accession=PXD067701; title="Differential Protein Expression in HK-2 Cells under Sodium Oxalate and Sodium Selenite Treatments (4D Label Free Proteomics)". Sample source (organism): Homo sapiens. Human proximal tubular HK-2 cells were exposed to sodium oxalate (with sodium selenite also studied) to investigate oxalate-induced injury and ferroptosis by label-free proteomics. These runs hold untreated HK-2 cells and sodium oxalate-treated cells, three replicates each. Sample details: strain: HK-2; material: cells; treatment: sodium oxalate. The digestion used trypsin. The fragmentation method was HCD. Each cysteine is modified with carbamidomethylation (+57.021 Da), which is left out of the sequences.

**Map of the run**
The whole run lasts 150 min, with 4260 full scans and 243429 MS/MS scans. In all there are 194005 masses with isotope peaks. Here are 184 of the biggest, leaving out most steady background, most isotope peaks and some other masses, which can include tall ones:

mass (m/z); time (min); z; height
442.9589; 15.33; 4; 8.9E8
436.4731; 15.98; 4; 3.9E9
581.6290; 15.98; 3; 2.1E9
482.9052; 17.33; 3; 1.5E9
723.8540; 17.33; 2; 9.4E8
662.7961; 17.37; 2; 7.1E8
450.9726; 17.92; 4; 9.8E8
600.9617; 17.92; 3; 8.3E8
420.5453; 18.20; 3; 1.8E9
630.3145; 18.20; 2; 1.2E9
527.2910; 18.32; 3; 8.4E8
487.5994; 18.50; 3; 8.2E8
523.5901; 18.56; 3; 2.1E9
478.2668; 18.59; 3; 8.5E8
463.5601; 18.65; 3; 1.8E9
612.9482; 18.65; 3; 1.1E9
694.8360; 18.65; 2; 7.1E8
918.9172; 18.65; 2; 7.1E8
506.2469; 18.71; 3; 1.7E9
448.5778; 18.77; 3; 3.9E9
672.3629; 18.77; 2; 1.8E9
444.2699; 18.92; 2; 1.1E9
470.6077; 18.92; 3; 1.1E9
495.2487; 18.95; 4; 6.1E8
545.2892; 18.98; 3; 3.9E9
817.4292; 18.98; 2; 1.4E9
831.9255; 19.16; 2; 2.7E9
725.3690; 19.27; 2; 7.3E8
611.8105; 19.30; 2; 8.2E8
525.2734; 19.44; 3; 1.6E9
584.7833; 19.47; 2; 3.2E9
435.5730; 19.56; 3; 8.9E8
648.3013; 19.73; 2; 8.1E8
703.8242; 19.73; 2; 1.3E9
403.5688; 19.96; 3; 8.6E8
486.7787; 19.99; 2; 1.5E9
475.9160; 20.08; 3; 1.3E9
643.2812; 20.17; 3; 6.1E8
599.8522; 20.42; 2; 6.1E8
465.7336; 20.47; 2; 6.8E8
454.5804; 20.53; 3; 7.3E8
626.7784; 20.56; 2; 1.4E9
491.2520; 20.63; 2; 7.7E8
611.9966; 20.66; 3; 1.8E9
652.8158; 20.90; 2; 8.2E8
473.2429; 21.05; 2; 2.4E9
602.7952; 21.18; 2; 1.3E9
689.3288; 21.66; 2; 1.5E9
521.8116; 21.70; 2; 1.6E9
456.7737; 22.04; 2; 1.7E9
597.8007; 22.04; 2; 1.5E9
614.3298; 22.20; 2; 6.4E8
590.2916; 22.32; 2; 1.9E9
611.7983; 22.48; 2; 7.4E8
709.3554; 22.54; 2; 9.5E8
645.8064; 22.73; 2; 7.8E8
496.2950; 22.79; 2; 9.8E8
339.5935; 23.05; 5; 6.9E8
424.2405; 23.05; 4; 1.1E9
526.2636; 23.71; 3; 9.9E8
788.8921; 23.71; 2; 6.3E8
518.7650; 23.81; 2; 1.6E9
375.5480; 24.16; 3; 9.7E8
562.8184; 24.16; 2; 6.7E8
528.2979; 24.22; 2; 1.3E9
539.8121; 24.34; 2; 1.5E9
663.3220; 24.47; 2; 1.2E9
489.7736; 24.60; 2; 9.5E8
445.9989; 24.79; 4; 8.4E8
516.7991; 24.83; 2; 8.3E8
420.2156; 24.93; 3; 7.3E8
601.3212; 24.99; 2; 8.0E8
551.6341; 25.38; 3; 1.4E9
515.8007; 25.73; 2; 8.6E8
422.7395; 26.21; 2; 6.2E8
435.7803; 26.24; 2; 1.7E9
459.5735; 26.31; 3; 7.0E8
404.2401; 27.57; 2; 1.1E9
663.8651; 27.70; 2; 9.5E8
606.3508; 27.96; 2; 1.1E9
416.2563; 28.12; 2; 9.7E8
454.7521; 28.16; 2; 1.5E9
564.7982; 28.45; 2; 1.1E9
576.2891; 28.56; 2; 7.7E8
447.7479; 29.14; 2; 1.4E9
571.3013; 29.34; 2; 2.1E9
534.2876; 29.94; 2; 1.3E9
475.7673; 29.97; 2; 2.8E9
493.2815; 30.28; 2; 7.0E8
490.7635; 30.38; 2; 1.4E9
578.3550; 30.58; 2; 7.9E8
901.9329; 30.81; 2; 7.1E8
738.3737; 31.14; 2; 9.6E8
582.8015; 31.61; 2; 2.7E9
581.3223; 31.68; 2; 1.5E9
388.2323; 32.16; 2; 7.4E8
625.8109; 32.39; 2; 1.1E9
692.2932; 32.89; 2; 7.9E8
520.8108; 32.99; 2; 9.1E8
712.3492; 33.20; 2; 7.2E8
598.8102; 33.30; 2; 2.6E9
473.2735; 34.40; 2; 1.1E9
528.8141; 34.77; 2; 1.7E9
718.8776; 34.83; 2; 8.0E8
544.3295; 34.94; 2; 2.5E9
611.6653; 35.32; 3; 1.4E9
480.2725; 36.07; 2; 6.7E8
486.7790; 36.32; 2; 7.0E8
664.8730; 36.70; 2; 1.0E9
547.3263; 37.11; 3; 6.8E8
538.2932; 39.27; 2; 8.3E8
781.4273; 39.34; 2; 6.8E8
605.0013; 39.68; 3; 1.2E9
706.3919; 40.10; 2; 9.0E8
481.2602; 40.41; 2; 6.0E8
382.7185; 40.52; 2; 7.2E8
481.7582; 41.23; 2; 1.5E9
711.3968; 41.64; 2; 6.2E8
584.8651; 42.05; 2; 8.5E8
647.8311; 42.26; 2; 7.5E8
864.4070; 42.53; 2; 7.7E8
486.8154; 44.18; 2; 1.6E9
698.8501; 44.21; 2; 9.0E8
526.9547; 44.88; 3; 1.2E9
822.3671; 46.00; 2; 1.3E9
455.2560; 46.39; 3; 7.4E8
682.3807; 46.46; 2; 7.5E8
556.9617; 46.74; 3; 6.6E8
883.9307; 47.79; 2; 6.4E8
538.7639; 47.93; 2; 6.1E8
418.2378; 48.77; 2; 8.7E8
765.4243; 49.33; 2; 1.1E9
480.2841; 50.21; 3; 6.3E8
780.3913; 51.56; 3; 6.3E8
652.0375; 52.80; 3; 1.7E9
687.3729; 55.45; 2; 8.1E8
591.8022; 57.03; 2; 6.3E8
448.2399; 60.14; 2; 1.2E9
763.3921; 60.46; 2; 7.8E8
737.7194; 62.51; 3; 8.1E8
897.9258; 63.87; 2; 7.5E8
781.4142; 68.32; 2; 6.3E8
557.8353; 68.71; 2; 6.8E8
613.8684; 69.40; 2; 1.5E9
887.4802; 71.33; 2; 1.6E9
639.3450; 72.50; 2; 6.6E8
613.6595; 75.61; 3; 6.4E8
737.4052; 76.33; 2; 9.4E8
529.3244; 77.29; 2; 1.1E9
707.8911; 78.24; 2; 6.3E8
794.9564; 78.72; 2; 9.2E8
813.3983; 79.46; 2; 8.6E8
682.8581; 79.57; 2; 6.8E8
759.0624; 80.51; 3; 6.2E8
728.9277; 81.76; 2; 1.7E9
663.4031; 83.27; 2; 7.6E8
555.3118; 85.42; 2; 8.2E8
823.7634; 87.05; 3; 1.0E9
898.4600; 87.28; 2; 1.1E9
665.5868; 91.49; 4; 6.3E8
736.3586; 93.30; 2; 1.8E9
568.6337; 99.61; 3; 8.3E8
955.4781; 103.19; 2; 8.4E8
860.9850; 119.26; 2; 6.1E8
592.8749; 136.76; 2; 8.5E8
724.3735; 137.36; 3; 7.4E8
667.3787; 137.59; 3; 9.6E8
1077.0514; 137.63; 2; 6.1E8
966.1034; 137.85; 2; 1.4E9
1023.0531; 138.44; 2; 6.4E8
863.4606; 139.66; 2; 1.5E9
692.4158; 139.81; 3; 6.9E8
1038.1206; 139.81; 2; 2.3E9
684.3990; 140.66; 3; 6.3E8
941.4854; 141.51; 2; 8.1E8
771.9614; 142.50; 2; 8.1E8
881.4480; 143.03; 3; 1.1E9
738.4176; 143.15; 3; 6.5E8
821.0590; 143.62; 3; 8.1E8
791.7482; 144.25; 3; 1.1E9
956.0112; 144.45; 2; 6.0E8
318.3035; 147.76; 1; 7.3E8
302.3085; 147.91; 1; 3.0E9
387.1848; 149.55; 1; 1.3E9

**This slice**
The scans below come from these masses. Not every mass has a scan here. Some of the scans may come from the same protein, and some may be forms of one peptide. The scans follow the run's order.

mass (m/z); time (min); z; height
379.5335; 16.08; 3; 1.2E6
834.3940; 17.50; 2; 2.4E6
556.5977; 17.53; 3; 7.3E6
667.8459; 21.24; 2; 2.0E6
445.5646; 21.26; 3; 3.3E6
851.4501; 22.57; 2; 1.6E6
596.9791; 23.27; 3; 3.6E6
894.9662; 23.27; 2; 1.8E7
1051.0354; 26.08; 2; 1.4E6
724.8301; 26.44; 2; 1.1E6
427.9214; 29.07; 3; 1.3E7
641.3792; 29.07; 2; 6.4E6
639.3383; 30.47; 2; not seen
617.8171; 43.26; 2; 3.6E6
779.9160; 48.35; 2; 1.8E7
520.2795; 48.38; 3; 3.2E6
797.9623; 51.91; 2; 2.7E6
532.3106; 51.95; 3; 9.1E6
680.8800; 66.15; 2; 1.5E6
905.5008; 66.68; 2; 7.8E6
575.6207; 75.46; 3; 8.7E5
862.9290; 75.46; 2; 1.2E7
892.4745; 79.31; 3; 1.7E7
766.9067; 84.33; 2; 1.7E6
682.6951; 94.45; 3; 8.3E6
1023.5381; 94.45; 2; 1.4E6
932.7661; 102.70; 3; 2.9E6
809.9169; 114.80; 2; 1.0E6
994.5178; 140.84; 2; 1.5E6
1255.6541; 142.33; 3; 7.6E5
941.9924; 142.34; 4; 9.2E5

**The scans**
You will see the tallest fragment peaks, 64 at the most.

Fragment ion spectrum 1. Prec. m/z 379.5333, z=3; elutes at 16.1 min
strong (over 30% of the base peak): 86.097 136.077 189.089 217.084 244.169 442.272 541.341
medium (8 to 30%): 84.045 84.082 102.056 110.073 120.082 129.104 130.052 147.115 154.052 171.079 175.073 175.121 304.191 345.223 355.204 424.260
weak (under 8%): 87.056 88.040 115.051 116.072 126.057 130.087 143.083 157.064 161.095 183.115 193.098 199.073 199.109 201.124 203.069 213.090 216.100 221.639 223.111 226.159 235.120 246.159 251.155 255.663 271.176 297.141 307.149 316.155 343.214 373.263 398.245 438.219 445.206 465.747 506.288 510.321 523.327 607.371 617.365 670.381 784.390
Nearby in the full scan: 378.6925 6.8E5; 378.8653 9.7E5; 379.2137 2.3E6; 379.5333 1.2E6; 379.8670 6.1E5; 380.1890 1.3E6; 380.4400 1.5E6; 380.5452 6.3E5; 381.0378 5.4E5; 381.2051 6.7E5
Top candidate: STEPDPHVVR 95%
From: Heterogeneous nuclear ribonucleoprotein U-like protein 1 (HNRNPUL1, Q9BUJ2)
Peak identities: y1 (175.121); y3 (373.263); y4 (510.321); y4^2 (255.663); y5 (607.371); y5^2 (304.191); b2 (189.089); y8-H2O^2 (465.747); b2-H2O (171.079); a2 (161.095); Imm-E-H2O (84.045); Imm-D (88.040); Imm-E (102.056); Imm-H (110.073)

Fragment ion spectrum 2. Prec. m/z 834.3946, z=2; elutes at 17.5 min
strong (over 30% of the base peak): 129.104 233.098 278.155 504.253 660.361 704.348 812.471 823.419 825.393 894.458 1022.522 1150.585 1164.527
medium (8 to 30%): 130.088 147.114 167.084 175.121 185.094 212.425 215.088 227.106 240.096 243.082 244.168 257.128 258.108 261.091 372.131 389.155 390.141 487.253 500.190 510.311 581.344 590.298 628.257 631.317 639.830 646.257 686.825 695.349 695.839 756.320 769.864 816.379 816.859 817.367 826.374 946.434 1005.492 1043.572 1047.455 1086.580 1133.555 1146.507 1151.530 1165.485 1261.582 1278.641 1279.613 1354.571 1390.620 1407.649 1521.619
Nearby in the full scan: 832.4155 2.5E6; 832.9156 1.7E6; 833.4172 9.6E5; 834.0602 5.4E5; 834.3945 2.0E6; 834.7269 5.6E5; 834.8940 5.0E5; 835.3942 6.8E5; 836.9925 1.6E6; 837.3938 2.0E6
Top candidate: EMEQQQAYRPEMK 99%
From: Heterogeneous nuclear ribonucleoprotein U-like protein 1 (HNRNPUL1, Q9BUJ2)
Peak identities: y1 (147.114); y2 (278.155); y4 (504.253); y5 (660.361); y6 (823.419); y7 (894.458); y8 (1022.522); y9 (1150.585); y10 (1278.641); y10^2 (639.830); y11^2 (704.348); y12^2 (769.864); b2 (261.091); b3 (390.141); b5 (646.257); b9 (1164.527); b10 (1261.582); b11 (1390.620); y1-H2O (129.104); y1-NH3 (130.088); y8-NH3 (1005.492); y9-NH3 (1133.555); y10-NH3^2 (631.317); y11-H2O^2 (695.349); y11-NH3^2 (695.839); b2-H2O (243.082); b3-H2O (372.131); b4-H2O (500.190); b5-H2O (628.257); b9-H2O (1146.507); a2 (233.098); precursor-H2O^2 (825.393); internal PE (227.106); internal QQ (257.128); internal MEQ (389.155)

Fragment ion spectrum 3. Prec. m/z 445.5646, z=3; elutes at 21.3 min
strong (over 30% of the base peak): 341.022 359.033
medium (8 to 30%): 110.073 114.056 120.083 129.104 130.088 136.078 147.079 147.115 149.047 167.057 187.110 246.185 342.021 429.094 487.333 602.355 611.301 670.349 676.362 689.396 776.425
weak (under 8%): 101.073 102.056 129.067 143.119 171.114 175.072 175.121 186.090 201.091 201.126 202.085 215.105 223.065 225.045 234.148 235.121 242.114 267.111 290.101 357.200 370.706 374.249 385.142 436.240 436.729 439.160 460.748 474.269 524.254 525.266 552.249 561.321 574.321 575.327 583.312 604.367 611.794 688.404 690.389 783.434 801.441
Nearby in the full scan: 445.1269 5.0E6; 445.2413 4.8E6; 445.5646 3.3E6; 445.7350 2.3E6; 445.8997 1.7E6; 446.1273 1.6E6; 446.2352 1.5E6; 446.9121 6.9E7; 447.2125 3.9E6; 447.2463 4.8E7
Top candidate: IGDEHISFTTSK 99%
From: Protein mago nashi homolog (MAGOH, P61326) (or a close relative)
Peak identities: y1 (147.115); y2 (234.148); y4 (436.240); y5 (583.312); y6 (670.349); y7 (783.434); y8^2 (460.748); y9^2 (525.266); y11^2 (611.301); b2 (171.114); b5 (552.249); y1-H2O (129.104); y1-NH3 (130.088); a2 (143.119); a5 (524.254); internal GDEH (439.160); Imm-E (102.056); Imm-H (110.073); Imm-F (120.083)

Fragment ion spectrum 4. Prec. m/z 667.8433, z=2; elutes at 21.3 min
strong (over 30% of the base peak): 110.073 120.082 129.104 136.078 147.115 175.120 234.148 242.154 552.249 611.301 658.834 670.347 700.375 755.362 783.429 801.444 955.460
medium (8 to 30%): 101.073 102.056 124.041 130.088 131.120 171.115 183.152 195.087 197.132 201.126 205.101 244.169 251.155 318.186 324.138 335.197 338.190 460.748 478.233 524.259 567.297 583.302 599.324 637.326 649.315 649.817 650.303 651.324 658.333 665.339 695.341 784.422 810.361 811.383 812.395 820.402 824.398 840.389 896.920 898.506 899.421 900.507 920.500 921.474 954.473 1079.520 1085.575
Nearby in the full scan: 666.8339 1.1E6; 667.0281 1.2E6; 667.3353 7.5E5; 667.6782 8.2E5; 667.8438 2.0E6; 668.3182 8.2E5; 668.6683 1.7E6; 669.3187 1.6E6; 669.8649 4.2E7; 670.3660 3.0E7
The same neutral mass as scan 3, at another charge and at about the same time. Shared peaks include that scan's b2, b5, y1, y2, y6, y7, y8^2 and y11^2.
Top candidate: IGDEHISFTTSK 99%
From: Protein mago nashi homolog (MAGOH, P61326) (or a close relative)
Peak identities: y1 (147.115); y2 (234.148); y3 (335.197); y6 (670.347); y7 (783.429); y8 (920.500); y8^2 (460.748); y11^2 (611.301); b2 (171.115); b5 (552.249); b6 (665.339); b8 (899.421); y1-H2O (129.104); y1-NH3 (130.088); precursor-H2O^2 (658.834); Imm-E (102.056); Imm-H (110.073); Imm-F (120.082)

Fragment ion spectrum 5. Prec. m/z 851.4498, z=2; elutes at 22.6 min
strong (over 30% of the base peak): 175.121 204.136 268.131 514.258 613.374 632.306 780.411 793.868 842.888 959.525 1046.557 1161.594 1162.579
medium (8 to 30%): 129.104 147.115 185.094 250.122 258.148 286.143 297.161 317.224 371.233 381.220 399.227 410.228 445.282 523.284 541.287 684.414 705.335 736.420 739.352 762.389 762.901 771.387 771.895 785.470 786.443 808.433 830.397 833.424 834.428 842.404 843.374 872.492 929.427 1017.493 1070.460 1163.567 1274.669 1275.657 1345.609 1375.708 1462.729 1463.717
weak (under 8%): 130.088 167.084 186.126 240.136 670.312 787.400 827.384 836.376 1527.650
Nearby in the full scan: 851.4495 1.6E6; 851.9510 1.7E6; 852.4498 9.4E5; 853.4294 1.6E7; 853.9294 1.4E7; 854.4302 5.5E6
Top candidate: AAPSTLDSSSTAPAQLGK 99%
From: Signal recognition particle receptor subunit beta (SRPRB, Q9Y5M8)
Peak identities: y1 (147.115); y2 (204.136); y3 (317.224); y4 (445.282); y6 (613.374); y7 (684.414); y8 (785.470); y9 (872.492); y10 (959.525); y11 (1046.557); y12 (1161.594); y13 (1274.669); y14 (1375.708); y15 (1462.729); y16^2 (780.411); b3 (240.136); b9 (830.397); y1-H2O (129.104); y1-NH3 (130.088); y2-H2O (186.126); y16-H2O^2 (771.387); y16-NH3^2 (771.895); b6-H2O (523.284); internal PS-H2O (167.084); internal PS (185.094); internal PST-H2O (268.131); internal PST (286.143); internal PAQ (297.161); internal PSTL (399.227); internal PSTLD (514.258)

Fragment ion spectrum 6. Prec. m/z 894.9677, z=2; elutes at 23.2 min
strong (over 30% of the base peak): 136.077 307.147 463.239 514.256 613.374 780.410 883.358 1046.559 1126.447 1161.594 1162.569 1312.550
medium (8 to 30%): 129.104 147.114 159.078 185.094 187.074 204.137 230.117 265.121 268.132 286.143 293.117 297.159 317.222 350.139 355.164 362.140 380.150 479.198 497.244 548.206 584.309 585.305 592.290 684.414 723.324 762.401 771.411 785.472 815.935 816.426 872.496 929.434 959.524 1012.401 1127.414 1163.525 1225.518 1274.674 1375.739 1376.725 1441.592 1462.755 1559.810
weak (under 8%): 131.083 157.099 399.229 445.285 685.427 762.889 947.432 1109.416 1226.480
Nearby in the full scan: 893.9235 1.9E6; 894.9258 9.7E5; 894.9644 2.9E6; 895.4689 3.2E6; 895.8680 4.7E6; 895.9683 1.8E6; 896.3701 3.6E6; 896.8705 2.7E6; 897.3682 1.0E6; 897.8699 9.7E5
Against scan 5, this peptide measures about 87.04 Da heavier. Recurring here: that scan's y7, y9, y10, y11, y12, y13, y15 and y16^2.
Top candidate: SAAPSTLDSSSTAPAQLGK 99%
From: Signal recognition particle receptor subunit beta (SRPRB, Q9Y5M8)
Peak identities: y1 (147.114); y2 (204.137); y3 (317.222); y4 (445.285); y6 (613.374); y7 (684.414); y9 (872.496); y10 (959.524); y11 (1046.559); y12 (1161.594); y13 (1274.674); y15 (1462.755); y16 (1559.810); y16^2 (780.410); y17^2 (815.935); b2 (159.078); b3 (230.117); y1-H2O (129.104); b6-H2O (497.244); a2 (131.083); internal PST-H2O (268.132); internal PST (286.143); internal PAQ (297.159); internal PSTL (399.229); internal PSTLD (514.256)

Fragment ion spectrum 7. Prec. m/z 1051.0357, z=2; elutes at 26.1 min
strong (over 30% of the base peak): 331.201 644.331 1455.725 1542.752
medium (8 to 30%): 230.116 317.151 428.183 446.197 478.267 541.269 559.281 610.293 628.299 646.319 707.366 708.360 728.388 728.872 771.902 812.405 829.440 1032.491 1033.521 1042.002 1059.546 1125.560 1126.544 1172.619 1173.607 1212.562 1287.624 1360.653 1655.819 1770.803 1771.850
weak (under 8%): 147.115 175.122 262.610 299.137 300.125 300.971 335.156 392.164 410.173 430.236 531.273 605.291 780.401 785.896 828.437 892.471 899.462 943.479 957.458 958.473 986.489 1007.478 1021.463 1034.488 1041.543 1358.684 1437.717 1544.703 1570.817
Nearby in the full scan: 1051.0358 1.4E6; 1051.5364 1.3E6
Top candidate: ESTQLSPADLTEGKPTDPSK 99%
From: RNA cytosine C(5)-methyltransferase NSUN2 (NSUN2, Q08J23)
Peak identities: y1 (147.115); y3 (331.201); y6 (644.331); y8 (829.440); y9 (958.473); y10 (1059.546); y11 (1172.619); y12 (1287.624); y13 (1358.684); y14 (1455.725); y15 (1542.752); y16^2 (828.437); y17^2 (892.471); y19^2 (986.489); b5 (559.281); b16 (1655.819); y8-NH3 (812.405); y14-H2O (1437.717); b4-H2O (428.183); b5-H2O (541.269); b6-H2O (628.299); b11-H2O (1125.560); b11-NH3 (1126.544); precursor-H2O^2 (1042.002); internal TQ (230.116)

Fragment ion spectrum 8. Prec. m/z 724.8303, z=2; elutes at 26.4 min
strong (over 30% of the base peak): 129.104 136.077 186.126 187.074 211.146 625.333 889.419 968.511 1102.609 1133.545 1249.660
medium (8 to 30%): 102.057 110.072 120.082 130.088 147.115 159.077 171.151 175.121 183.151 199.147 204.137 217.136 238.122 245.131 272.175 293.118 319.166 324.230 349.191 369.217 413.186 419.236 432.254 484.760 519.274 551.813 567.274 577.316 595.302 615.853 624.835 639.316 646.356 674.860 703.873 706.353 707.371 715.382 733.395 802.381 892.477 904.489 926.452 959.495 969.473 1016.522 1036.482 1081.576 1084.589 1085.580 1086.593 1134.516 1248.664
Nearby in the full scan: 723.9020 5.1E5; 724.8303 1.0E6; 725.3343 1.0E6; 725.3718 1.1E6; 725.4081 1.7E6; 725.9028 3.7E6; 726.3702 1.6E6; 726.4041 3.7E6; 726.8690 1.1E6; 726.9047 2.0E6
Top candidate: GEEPFSYGYGGTGK 99%
From: Heterogeneous nuclear ribonucleoprotein U-like protein 1 (HNRNPUL1, Q9BUJ2)
Peak identities: y1 (147.115); y2 (204.137); y5 (419.236); y7 (639.316); y8 (802.381); y9 (889.419); y10 (1036.482); y11 (1133.545); y11^2 (567.274); b2 (187.074); y1-H2O (129.104); y1-NH3 (130.088); y2-H2O (186.126); a2 (159.077); Imm-E (102.057); Imm-F (120.082); Imm-Y (136.077)

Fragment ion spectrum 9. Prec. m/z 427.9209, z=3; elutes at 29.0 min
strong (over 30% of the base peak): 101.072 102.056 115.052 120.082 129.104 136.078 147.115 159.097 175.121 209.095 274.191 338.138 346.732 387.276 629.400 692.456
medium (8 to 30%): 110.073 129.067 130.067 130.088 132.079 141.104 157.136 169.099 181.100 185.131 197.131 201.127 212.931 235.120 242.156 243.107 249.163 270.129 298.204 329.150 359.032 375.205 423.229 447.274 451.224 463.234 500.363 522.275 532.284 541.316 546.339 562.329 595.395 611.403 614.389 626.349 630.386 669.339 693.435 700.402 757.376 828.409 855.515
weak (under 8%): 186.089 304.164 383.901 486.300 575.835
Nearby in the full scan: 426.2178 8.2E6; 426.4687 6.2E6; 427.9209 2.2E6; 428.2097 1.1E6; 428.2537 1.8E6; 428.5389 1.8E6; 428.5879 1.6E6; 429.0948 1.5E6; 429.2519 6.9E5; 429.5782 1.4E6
Top candidate: GGQALYPHVLVK 99%
From: Heterogeneous nuclear ribonucleoprotein U-like protein 1 (HNRNPUL1, Q9BUJ2)
Peak identities: y1 (147.115); y5 (595.395); y5^2 (298.204); y6 (692.456); y6^2 (346.732); y7 (855.515); b2 (115.052); b3 (243.107); y1-H2O (129.104); y1-NH3 (130.088); y10-NH3^2 (575.835); b7-H2O (669.339); internal PHVL (447.274); Imm-Q (101.072); Imm-H (110.073); Imm-Y (136.078)

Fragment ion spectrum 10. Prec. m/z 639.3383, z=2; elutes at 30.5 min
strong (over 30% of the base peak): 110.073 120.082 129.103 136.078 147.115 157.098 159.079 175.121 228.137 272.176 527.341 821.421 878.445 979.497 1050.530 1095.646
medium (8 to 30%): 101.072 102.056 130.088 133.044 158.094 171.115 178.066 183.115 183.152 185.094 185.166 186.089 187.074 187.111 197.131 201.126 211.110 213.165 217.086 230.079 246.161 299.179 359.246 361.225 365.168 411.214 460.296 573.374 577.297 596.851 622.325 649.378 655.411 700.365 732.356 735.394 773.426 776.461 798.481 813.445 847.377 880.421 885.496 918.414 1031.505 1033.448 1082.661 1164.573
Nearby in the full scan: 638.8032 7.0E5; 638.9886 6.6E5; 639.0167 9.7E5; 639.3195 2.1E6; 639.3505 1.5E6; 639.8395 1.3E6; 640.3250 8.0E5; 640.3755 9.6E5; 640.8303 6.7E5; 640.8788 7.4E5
Top candidate: INATGPFTDSVR 99%
From: Glycerol-3-phosphate dehydrogenase, mitochondrial (GPD2, P43304)
Peak identities: y1 (175.121); y3 (361.225); y5 (577.297); y7 (821.421); y7^2 (411.214); y8 (878.445); y9 (979.497); y10 (1050.530); y11 (1164.573); b2 (228.137); y1-NH3 (158.094); b2-NH3 (211.110); Imm-F (120.082)

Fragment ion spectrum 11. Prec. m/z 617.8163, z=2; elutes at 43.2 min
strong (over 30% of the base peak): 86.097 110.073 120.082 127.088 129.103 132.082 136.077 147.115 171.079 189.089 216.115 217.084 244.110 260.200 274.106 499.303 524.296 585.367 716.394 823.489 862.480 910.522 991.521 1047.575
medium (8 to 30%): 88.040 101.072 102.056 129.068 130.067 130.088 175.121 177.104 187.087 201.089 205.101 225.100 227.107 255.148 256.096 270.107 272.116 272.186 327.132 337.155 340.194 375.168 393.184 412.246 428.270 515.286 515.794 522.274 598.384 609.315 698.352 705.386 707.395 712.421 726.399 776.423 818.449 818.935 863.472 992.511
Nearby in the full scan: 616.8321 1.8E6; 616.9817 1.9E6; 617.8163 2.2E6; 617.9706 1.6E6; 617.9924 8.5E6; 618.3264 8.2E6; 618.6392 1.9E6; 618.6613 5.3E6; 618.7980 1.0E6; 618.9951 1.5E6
Top candidate: GWEGGYPEIVK 75%
From: RNA cytosine C(5)-methyltransferase NSUN2 (NSUN2, Q08J23), if the peptide is right
Peak identities: y1 (147.115); y5 (585.367); y8 (862.480); y9 (991.521); b2 (244.110); y1-H2O (129.103); y1-NH3 (130.088); a2 (216.115); internal GGYP (375.168); Imm-L/I (86.097); Imm-E (102.056); Imm-Y (136.077)

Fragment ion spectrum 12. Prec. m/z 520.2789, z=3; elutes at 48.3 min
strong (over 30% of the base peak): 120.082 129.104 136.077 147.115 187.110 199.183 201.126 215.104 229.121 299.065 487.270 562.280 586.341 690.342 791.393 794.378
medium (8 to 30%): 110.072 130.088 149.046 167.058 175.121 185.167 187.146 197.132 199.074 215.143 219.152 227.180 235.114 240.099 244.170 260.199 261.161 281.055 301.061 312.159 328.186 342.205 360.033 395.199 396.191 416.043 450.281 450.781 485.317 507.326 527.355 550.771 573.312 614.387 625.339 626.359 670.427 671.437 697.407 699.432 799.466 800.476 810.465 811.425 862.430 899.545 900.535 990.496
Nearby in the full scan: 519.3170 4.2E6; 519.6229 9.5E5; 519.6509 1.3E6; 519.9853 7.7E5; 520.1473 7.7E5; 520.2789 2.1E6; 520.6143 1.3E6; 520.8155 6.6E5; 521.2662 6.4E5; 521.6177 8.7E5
Top candidate: DVLIQQATQCLNR 99%
From: Heterogeneous nuclear ribonucleoprotein U-like protein 1 (HNRNPUL1, Q9BUJ2)
Peak identities: y1 (175.121); y4 (562.280); y5 (690.342); y6 (791.393); y7 (862.430); y8 (990.496); b2 (215.104); b3 (328.186); b6 (697.407); y9-H2O^2 (550.771); a2 (187.110)

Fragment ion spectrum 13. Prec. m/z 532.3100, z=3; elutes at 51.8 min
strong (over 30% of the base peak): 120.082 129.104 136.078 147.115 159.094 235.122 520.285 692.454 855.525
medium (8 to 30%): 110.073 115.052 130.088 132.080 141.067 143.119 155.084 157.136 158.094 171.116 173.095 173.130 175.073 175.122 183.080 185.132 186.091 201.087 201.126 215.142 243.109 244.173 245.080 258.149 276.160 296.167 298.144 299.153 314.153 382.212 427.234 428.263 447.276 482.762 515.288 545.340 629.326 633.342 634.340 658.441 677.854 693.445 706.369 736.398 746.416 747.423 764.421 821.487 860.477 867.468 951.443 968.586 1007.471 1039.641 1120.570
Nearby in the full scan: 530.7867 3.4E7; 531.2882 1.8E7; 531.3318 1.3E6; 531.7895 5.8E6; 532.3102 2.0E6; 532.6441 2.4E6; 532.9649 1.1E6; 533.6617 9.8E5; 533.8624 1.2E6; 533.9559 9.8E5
Relative to scan 9, this peptide measures about 313.17 Da heavier. The peaks in common include scan 9's y1, y6 and y7.
Top candidate: EALGGQALYPHVLVK 90%
From: Heterogeneous nuclear ribonucleoprotein U-like protein 1 (HNRNPUL1, Q9BUJ2)
Peak identities: y1 (147.115); y6 (692.454); y7 (855.525); y7^2 (428.263); y9 (1039.641); b2 (201.087); y1-H2O (129.104); y1-NH3 (130.088); b2-H2O (183.080); b3-H2O (296.167); a2 (173.095); internal PHVL (447.276); Imm-H (110.073); Imm-Y (136.078)

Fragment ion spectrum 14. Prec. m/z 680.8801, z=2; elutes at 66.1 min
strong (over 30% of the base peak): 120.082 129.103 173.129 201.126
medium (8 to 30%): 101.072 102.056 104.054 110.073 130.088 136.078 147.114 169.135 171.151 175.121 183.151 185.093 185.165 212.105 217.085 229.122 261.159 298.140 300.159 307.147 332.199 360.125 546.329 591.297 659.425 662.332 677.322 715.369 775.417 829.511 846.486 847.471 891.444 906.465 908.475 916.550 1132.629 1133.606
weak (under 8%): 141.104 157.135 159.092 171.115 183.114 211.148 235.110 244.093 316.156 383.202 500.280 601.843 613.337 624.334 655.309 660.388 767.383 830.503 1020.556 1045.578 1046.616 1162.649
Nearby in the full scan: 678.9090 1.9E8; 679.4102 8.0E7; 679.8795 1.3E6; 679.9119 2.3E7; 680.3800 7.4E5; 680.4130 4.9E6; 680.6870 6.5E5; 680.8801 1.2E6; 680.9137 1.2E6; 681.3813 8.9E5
Top candidate: DISESGLITIAGGK 99%
From: Glycerol-3-phosphate dehydrogenase, mitochondrial (GPD2, P43304)
Peak identities: y1 (147.114); y3 (261.159); y4 (332.199); y6 (546.329); y7 (659.425); y9 (829.511); y10 (916.550); y11 (1045.578); y12 (1132.629); b2 (229.122); b3 (316.156); y1-H2O (129.103); y1-NH3 (130.088); b3-H2O (298.140); a2 (201.126); Imm-E (102.056)

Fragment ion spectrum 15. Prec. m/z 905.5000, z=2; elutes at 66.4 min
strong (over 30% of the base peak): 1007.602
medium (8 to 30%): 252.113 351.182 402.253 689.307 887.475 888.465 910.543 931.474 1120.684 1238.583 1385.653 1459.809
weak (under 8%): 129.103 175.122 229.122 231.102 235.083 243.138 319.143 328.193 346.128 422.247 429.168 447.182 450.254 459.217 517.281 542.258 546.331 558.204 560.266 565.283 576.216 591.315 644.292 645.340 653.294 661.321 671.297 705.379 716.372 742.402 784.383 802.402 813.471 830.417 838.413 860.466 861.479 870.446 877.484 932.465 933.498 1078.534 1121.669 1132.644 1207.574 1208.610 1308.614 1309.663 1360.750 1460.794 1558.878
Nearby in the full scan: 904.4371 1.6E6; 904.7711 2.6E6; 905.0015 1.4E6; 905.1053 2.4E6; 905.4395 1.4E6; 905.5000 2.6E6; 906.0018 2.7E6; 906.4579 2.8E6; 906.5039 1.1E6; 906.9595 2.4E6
Top candidate: NHVVDISESGLITIAGGK 90%
From: Glycerol-3-phosphate dehydrogenase, mitochondrial (GPD2, P43304)
Peak identities: y6 (546.331); y12 (1132.644); y14 (1360.750); y15 (1459.809); y16 (1558.878); b2 (252.113); b3 (351.182); b4 (450.254); b5 (565.283); y1-H2O (129.103); b2-NH3 (235.083); b14-H2O (1460.794)
Likely also present: ETSEELLPPPVQTQIK/2 at m/z 905.00, with b2 (231.102); b4 (447.182); b6 (689.307); y8 (910.543); y9 (1007.602); y10 (1120.684)

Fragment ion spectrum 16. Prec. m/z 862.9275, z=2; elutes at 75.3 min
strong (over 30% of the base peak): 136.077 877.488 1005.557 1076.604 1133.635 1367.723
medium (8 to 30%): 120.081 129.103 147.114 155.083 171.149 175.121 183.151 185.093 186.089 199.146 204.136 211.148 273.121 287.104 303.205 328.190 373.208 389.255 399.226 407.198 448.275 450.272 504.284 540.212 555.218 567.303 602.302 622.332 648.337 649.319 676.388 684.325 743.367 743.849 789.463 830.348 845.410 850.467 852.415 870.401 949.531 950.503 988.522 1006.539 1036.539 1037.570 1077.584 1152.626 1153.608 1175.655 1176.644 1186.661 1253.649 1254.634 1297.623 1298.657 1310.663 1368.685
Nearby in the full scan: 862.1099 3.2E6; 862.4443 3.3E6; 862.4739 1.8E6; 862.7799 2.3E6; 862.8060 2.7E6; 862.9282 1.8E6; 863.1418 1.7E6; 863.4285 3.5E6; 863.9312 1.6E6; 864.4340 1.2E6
Top candidate: DGGGAGGTFQPYLDTLR 99%
From: Signal recognition particle receptor subunit beta (SRPRB, Q9Y5M8)
Peak identities: y1 (175.121); y3 (389.255); y4 (504.284); y7 (877.488); y8 (1005.557); y9 (1152.626); y10 (1253.649); y11 (1310.663); y12 (1367.723); b4 (287.104); y8-NH3 (988.522); b8-H2O (555.218); b10-H2O (830.348); internal GGA (186.089); Imm-F (120.081); Imm-Y (136.077)

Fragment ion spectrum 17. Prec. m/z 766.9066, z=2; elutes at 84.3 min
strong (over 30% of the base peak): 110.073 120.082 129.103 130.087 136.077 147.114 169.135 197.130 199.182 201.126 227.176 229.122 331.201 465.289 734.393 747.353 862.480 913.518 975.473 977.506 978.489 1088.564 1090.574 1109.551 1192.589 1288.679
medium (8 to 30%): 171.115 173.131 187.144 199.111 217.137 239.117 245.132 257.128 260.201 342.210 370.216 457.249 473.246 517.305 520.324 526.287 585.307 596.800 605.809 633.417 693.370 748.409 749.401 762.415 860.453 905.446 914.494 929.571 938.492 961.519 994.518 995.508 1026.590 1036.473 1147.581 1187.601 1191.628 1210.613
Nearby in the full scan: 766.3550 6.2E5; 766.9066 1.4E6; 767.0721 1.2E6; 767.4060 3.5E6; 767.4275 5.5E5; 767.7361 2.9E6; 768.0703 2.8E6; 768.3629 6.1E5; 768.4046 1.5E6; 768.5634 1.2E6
Top candidate: FPTVLDITAEDPSK 99%
From: Histone acetyltransferase type B catalytic subunit (HAT1, O14929)
Peak identities: y1 (147.114); y3 (331.201); y7 (747.353); y8 (860.453); y9 (975.473); y10 (1088.564); y12 (1288.679); y13^2 (693.370); b2 (245.132); y1-H2O (129.103); y1-NH3 (130.087); y11-H2O^2 (585.307); a2 (217.137); Imm-F (120.082)

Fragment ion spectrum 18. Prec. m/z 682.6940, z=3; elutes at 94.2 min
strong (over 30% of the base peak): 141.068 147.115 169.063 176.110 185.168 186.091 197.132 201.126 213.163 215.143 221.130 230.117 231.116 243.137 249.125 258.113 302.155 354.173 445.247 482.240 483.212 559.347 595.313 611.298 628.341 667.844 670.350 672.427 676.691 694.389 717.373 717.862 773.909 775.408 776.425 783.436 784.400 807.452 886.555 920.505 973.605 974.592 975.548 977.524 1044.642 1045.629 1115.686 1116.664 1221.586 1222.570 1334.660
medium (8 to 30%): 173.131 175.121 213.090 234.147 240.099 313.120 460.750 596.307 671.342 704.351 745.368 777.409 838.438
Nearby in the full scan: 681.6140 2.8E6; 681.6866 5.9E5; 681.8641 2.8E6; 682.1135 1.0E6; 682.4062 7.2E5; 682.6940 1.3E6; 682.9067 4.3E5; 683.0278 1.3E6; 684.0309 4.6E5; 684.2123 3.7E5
Compared with scan 4, the neutral mass is about 711.39 Da heavier. The peaks in common include that scan's y1, y2, y6, y7, y8, y8^2 and y11^2.
Top candidate: QELEIVIGDEHISFTTSK 99%
From: Protein mago nashi homolog (MAGOH, P61326) (or a close relative)
Peak identities: y1 (147.115); y2 (234.147); y6 (670.350); y7 (783.436); y8 (920.505); y8^2 (460.750); y11 (1221.586); y11^2 (611.298); y12 (1334.660); y12^2 (667.844); y13^2 (717.373); y14^2 (773.909); y15^2 (838.438); b2 (258.113); b2-H2O (240.099); b3-NH3 (354.173); b4-NH3 (483.212); b5-H2O (595.313); b5-NH3 (596.307); b6-H2O (694.389); a2 (230.117); precursor-H2O^3 (676.691)

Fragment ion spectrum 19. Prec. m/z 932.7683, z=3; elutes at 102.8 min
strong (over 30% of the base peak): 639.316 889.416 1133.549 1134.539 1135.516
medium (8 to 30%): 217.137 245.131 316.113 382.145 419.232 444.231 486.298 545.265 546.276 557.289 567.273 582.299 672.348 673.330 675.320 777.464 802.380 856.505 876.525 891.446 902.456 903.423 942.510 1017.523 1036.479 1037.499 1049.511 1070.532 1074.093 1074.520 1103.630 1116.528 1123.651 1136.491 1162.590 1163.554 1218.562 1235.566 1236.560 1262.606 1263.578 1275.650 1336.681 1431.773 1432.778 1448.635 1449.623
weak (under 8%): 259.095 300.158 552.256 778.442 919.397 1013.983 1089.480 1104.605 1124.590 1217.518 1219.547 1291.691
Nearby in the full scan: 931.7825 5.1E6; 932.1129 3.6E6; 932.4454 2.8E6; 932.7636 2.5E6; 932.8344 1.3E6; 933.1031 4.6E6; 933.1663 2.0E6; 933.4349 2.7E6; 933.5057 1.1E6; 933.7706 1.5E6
Against scan 8, the neutral mass is about 1347.64 Da heavier. Recurring here: that scan's y5, y7, y8, y9, y10, y11 and y11^2.
Top candidate: IGWSLDSCSTQLGEEPFSYGYGGTGK 90%
From: Heterogeneous nuclear ribonucleoprotein U-like protein 1 (HNRNPUL1, Q9BUJ2)
Peak identities: y5 (419.232); y6 (582.299); y7 (639.316); y8 (802.380); y9 (889.416); y10 (1036.479); y11 (1133.549); y11^2 (567.273); y12 (1262.606); y14 (1448.635); b4 (444.231); b6 (672.348); b8 (919.397); b11 (1235.566); y11-NH3 (1116.528); b10-H2O (1089.480); b11-H2O (1217.518); internal LGE (300.158); internal PFSYG (552.256); b11 M+1 (1236.560)

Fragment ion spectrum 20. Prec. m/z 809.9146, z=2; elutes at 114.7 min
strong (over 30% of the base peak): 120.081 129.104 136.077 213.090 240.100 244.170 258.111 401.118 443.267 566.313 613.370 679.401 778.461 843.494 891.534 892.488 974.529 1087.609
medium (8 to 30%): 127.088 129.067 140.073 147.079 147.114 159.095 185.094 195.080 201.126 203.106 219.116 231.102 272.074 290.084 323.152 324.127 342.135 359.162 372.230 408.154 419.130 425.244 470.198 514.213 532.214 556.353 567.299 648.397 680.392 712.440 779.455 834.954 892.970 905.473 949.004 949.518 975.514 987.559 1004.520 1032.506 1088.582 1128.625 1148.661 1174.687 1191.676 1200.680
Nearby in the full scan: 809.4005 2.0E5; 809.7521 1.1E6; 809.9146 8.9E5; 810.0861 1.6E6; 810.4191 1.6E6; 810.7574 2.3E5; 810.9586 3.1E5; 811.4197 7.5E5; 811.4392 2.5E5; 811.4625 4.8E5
Top candidate: ECEILMMVGLPAAGK 99%
From: Heterogeneous nuclear ribonucleoprotein U-like protein 1 (HNRNPUL1, Q9BUJ2)
Peak identities: y1 (147.114); y5 (443.267); y6 (556.353); y7 (613.370); y8 (712.440); y9 (843.494); y10 (974.529); y11 (1087.609); y12 (1200.680); b2 (290.084); b3 (419.130); b4 (532.214); y1-H2O (129.104); b2-H2O (272.074); b3-H2O (401.118); b4-H2O (514.213)

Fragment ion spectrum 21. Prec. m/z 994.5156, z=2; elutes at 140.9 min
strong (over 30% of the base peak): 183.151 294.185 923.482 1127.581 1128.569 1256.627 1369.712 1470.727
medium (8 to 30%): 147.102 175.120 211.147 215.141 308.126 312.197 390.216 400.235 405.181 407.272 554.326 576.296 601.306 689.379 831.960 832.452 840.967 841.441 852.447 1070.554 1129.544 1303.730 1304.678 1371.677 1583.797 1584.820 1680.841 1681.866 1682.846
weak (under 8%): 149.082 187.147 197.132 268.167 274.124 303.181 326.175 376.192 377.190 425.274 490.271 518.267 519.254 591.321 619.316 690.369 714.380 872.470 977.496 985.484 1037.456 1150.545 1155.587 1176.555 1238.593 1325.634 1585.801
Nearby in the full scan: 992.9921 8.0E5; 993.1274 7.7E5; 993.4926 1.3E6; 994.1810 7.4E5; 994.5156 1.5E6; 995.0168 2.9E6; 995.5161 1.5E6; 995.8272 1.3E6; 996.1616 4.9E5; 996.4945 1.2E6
Top candidate: SGYPLTIEGFAYLWSGAR 99%
From: Heterogeneous nuclear ribonucleoprotein U-like protein 1 (HNRNPUL1, Q9BUJ2)
Peak identities: y1 (175.120); y3 (303.181); y4 (390.216); y5 (576.296); y6 (689.379); y7 (852.447); y8 (923.482); y9 (1070.554); y10 (1127.581); y11 (1256.627); y12 (1369.712); y13 (1470.727); b3 (308.126); b4 (405.181); b5 (518.267); b6 (619.316); y11-H2O (1238.593); y15-H2O^2 (831.960); y15-NH3^2 (832.452); b6-H2O (601.306); b7-H2O (714.380); a5 (490.271); a6 (591.321); internal PL-CO (183.151); internal LT-CO (187.147); internal LT-H2O (197.132); internal PL (211.147); internal LT (215.141); internal WS (274.124); internal PLT-H2O (294.185); internal PLT (312.197); internal PLTIE (554.326)

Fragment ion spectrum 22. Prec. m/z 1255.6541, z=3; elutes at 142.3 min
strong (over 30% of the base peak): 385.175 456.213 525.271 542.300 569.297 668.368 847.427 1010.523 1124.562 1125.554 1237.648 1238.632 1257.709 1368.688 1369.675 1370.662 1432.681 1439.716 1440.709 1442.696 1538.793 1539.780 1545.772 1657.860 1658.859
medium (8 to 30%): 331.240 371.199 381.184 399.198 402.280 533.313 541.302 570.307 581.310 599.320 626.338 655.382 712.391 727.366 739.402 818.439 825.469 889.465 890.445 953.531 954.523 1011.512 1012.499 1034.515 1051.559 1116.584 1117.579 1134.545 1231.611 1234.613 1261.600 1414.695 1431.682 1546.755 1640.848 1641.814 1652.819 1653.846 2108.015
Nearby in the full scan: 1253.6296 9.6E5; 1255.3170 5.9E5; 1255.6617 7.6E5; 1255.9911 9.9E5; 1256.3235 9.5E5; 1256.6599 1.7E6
Top candidate: IIPDSVSIQYNEQGLPTGEAIVAMINYNEAMAAIK with an M+1 precursor 70%; alternatively IIPDSVSIQ[Deamidated]YNEQGLPTGEAIVAMINYNEAMAAIK 15%
From: RNA-binding protein 12B (RBM12B, Q8IXT5)
Peak identities (first sequence): y3 (331.240); y4 (402.280); y5 (533.313); y8 (847.427); y9 (1010.523); y10 (1124.562); y11 (1237.648); y12 (1368.688); y13 (1439.716); y14 (1538.793); b7 (712.391); b8 (825.469); b9 (953.531); b10 (1116.584); b15 (1657.860); b15-NH3 (1640.848); internal GEAI (371.199); internal PTGE (385.175); internal PTGEA (456.213); internal PTGEAI (569.297); b10 M+1 (1117.579); y13 M+1 (1440.709); b15 M+1 (1658.859)

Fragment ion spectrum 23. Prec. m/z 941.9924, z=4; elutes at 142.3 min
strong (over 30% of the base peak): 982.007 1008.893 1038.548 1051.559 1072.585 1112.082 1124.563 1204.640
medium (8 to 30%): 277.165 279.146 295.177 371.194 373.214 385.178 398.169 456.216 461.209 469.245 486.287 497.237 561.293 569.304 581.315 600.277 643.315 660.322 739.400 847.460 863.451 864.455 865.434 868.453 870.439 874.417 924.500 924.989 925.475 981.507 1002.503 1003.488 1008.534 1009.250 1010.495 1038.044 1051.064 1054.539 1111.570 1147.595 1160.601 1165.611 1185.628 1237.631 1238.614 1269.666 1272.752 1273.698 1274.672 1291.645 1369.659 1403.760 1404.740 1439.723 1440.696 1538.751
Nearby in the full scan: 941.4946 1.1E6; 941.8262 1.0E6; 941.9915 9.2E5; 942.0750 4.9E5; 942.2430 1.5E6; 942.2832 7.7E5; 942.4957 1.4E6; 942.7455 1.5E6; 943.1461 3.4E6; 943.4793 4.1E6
Top candidate: IIPDSVSIQYNEQGLPTGEAIVAMINYNEAMAAIK with an M+1 precursor 40%; alternatively IIPDSVSIQYNEQGLPTGEAIVAMIN[Deamidated]YNEAMAAIK 15%
From: RNA-binding protein 12B (RBM12B, Q8IXT5), if the peptide is right
Peak identities (first sequence): y9 (1010.495); y10 (1124.563); y11 (1237.631); y13 (1439.723); y14 (1538.751); y9-NH3^2 (497.237)

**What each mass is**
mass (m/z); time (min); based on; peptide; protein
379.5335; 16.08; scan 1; STEPDPHVVR; HNRNPUL1
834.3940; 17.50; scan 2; EMEQQQAYRPEMK; HNRNPUL1
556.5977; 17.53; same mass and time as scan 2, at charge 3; EMEQQQAYRPEMK; HNRNPUL1
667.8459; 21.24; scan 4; IGDEHISFTTSK; MAGOH (or a close relative)
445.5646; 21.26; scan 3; IGDEHISFTTSK; MAGOH (or a close relative)
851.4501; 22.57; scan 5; AAPSTLDSSSTAPAQLGK; SRPRB
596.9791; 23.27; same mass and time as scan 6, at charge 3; SAAPSTLDSSSTAPAQLGK; SRPRB
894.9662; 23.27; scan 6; SAAPSTLDSSSTAPAQLGK; SRPRB
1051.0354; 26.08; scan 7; ESTQLSPADLTEGKPTDPSK; NSUN2
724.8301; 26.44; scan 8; GEEPFSYGYGGTGK; HNRNPUL1
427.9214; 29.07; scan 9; GGQALYPHVLVK; HNRNPUL1
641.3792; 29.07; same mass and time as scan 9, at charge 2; GGQALYPHVLVK; HNRNPUL1
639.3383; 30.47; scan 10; INATGPFTDSVR; GPD2
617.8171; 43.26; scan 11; GWEGGYPEIVK (uncertain); NSUN2, if the peptide is right
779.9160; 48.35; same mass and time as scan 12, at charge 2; DVLIQQATQCLNR; HNRNPUL1
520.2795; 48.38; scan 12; DVLIQQATQCLNR; HNRNPUL1
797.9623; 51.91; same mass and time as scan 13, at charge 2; EALGGQALYPHVLVK; HNRNPUL1
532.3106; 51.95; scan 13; EALGGQALYPHVLVK; HNRNPUL1
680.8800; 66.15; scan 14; DISESGLITIAGGK; GPD2
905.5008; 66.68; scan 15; NHVVDISESGLITIAGGK; GPD2
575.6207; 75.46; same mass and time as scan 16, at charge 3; DGGGAGGTFQPYLDTLR; SRPRB
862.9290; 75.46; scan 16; DGGGAGGTFQPYLDTLR; SRPRB
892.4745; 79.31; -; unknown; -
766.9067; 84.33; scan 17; FPTVLDITAEDPSK; HAT1
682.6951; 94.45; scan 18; QELEIVIGDEHISFTTSK; MAGOH (or a close relative)
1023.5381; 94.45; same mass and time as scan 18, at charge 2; QELEIVIGDEHISFTTSK; MAGOH (or a close relative)
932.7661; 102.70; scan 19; IGWSLDSCSTQLGEEPFSYGYGGTGK; HNRNPUL1
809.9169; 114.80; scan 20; ECEILMMVGLPAAGK; HNRNPUL1
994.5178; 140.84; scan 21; SGYPLTIEGFAYLWSGAR; HNRNPUL1
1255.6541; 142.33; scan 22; IIPDSVSIQYNEQGLPTGEAIVAMINYNEAMAAIK with an M+1 precursor (uncertain); RBM12B
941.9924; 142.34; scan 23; IIPDSVSIQYNEQGLPTGEAIVAMINYNEAMAAIK with an M+1 precursor (only a guess); RBM12B, if the peptide is right

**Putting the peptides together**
- Scans 1, 2, 8, 9, 12, 13, 19, 20 and 21: 9 peptides of Heterogeneous nuclear ribonucleoprotein U-like protein 1 (HNRNPUL1, Q9BUJ2). These scans cover residues 130-142, 230-247, 274-309, 361-375, 420-434 and 478-490 of its 856 residues.
- Scans 3, 4 and 18: 2 peptides of Protein mago nashi homolog (MAGOH, P61326). These scans cover residues 86-103 of its 146 residues. Each could also come from a close relative.
- Scans 5, 6 and 16: 3 peptides of Signal recognition particle receptor subunit beta (SRPRB, Q9Y5M8). These scans cover residues 11-27 and 209-227 of its 271 residues.
- Scans 10, 14 and 15: 3 peptides of Glycerol-3-phosphate dehydrogenase, mitochondrial (GPD2, P43304). These scans cover residues 287-298 and 419-436 of its 727 residues.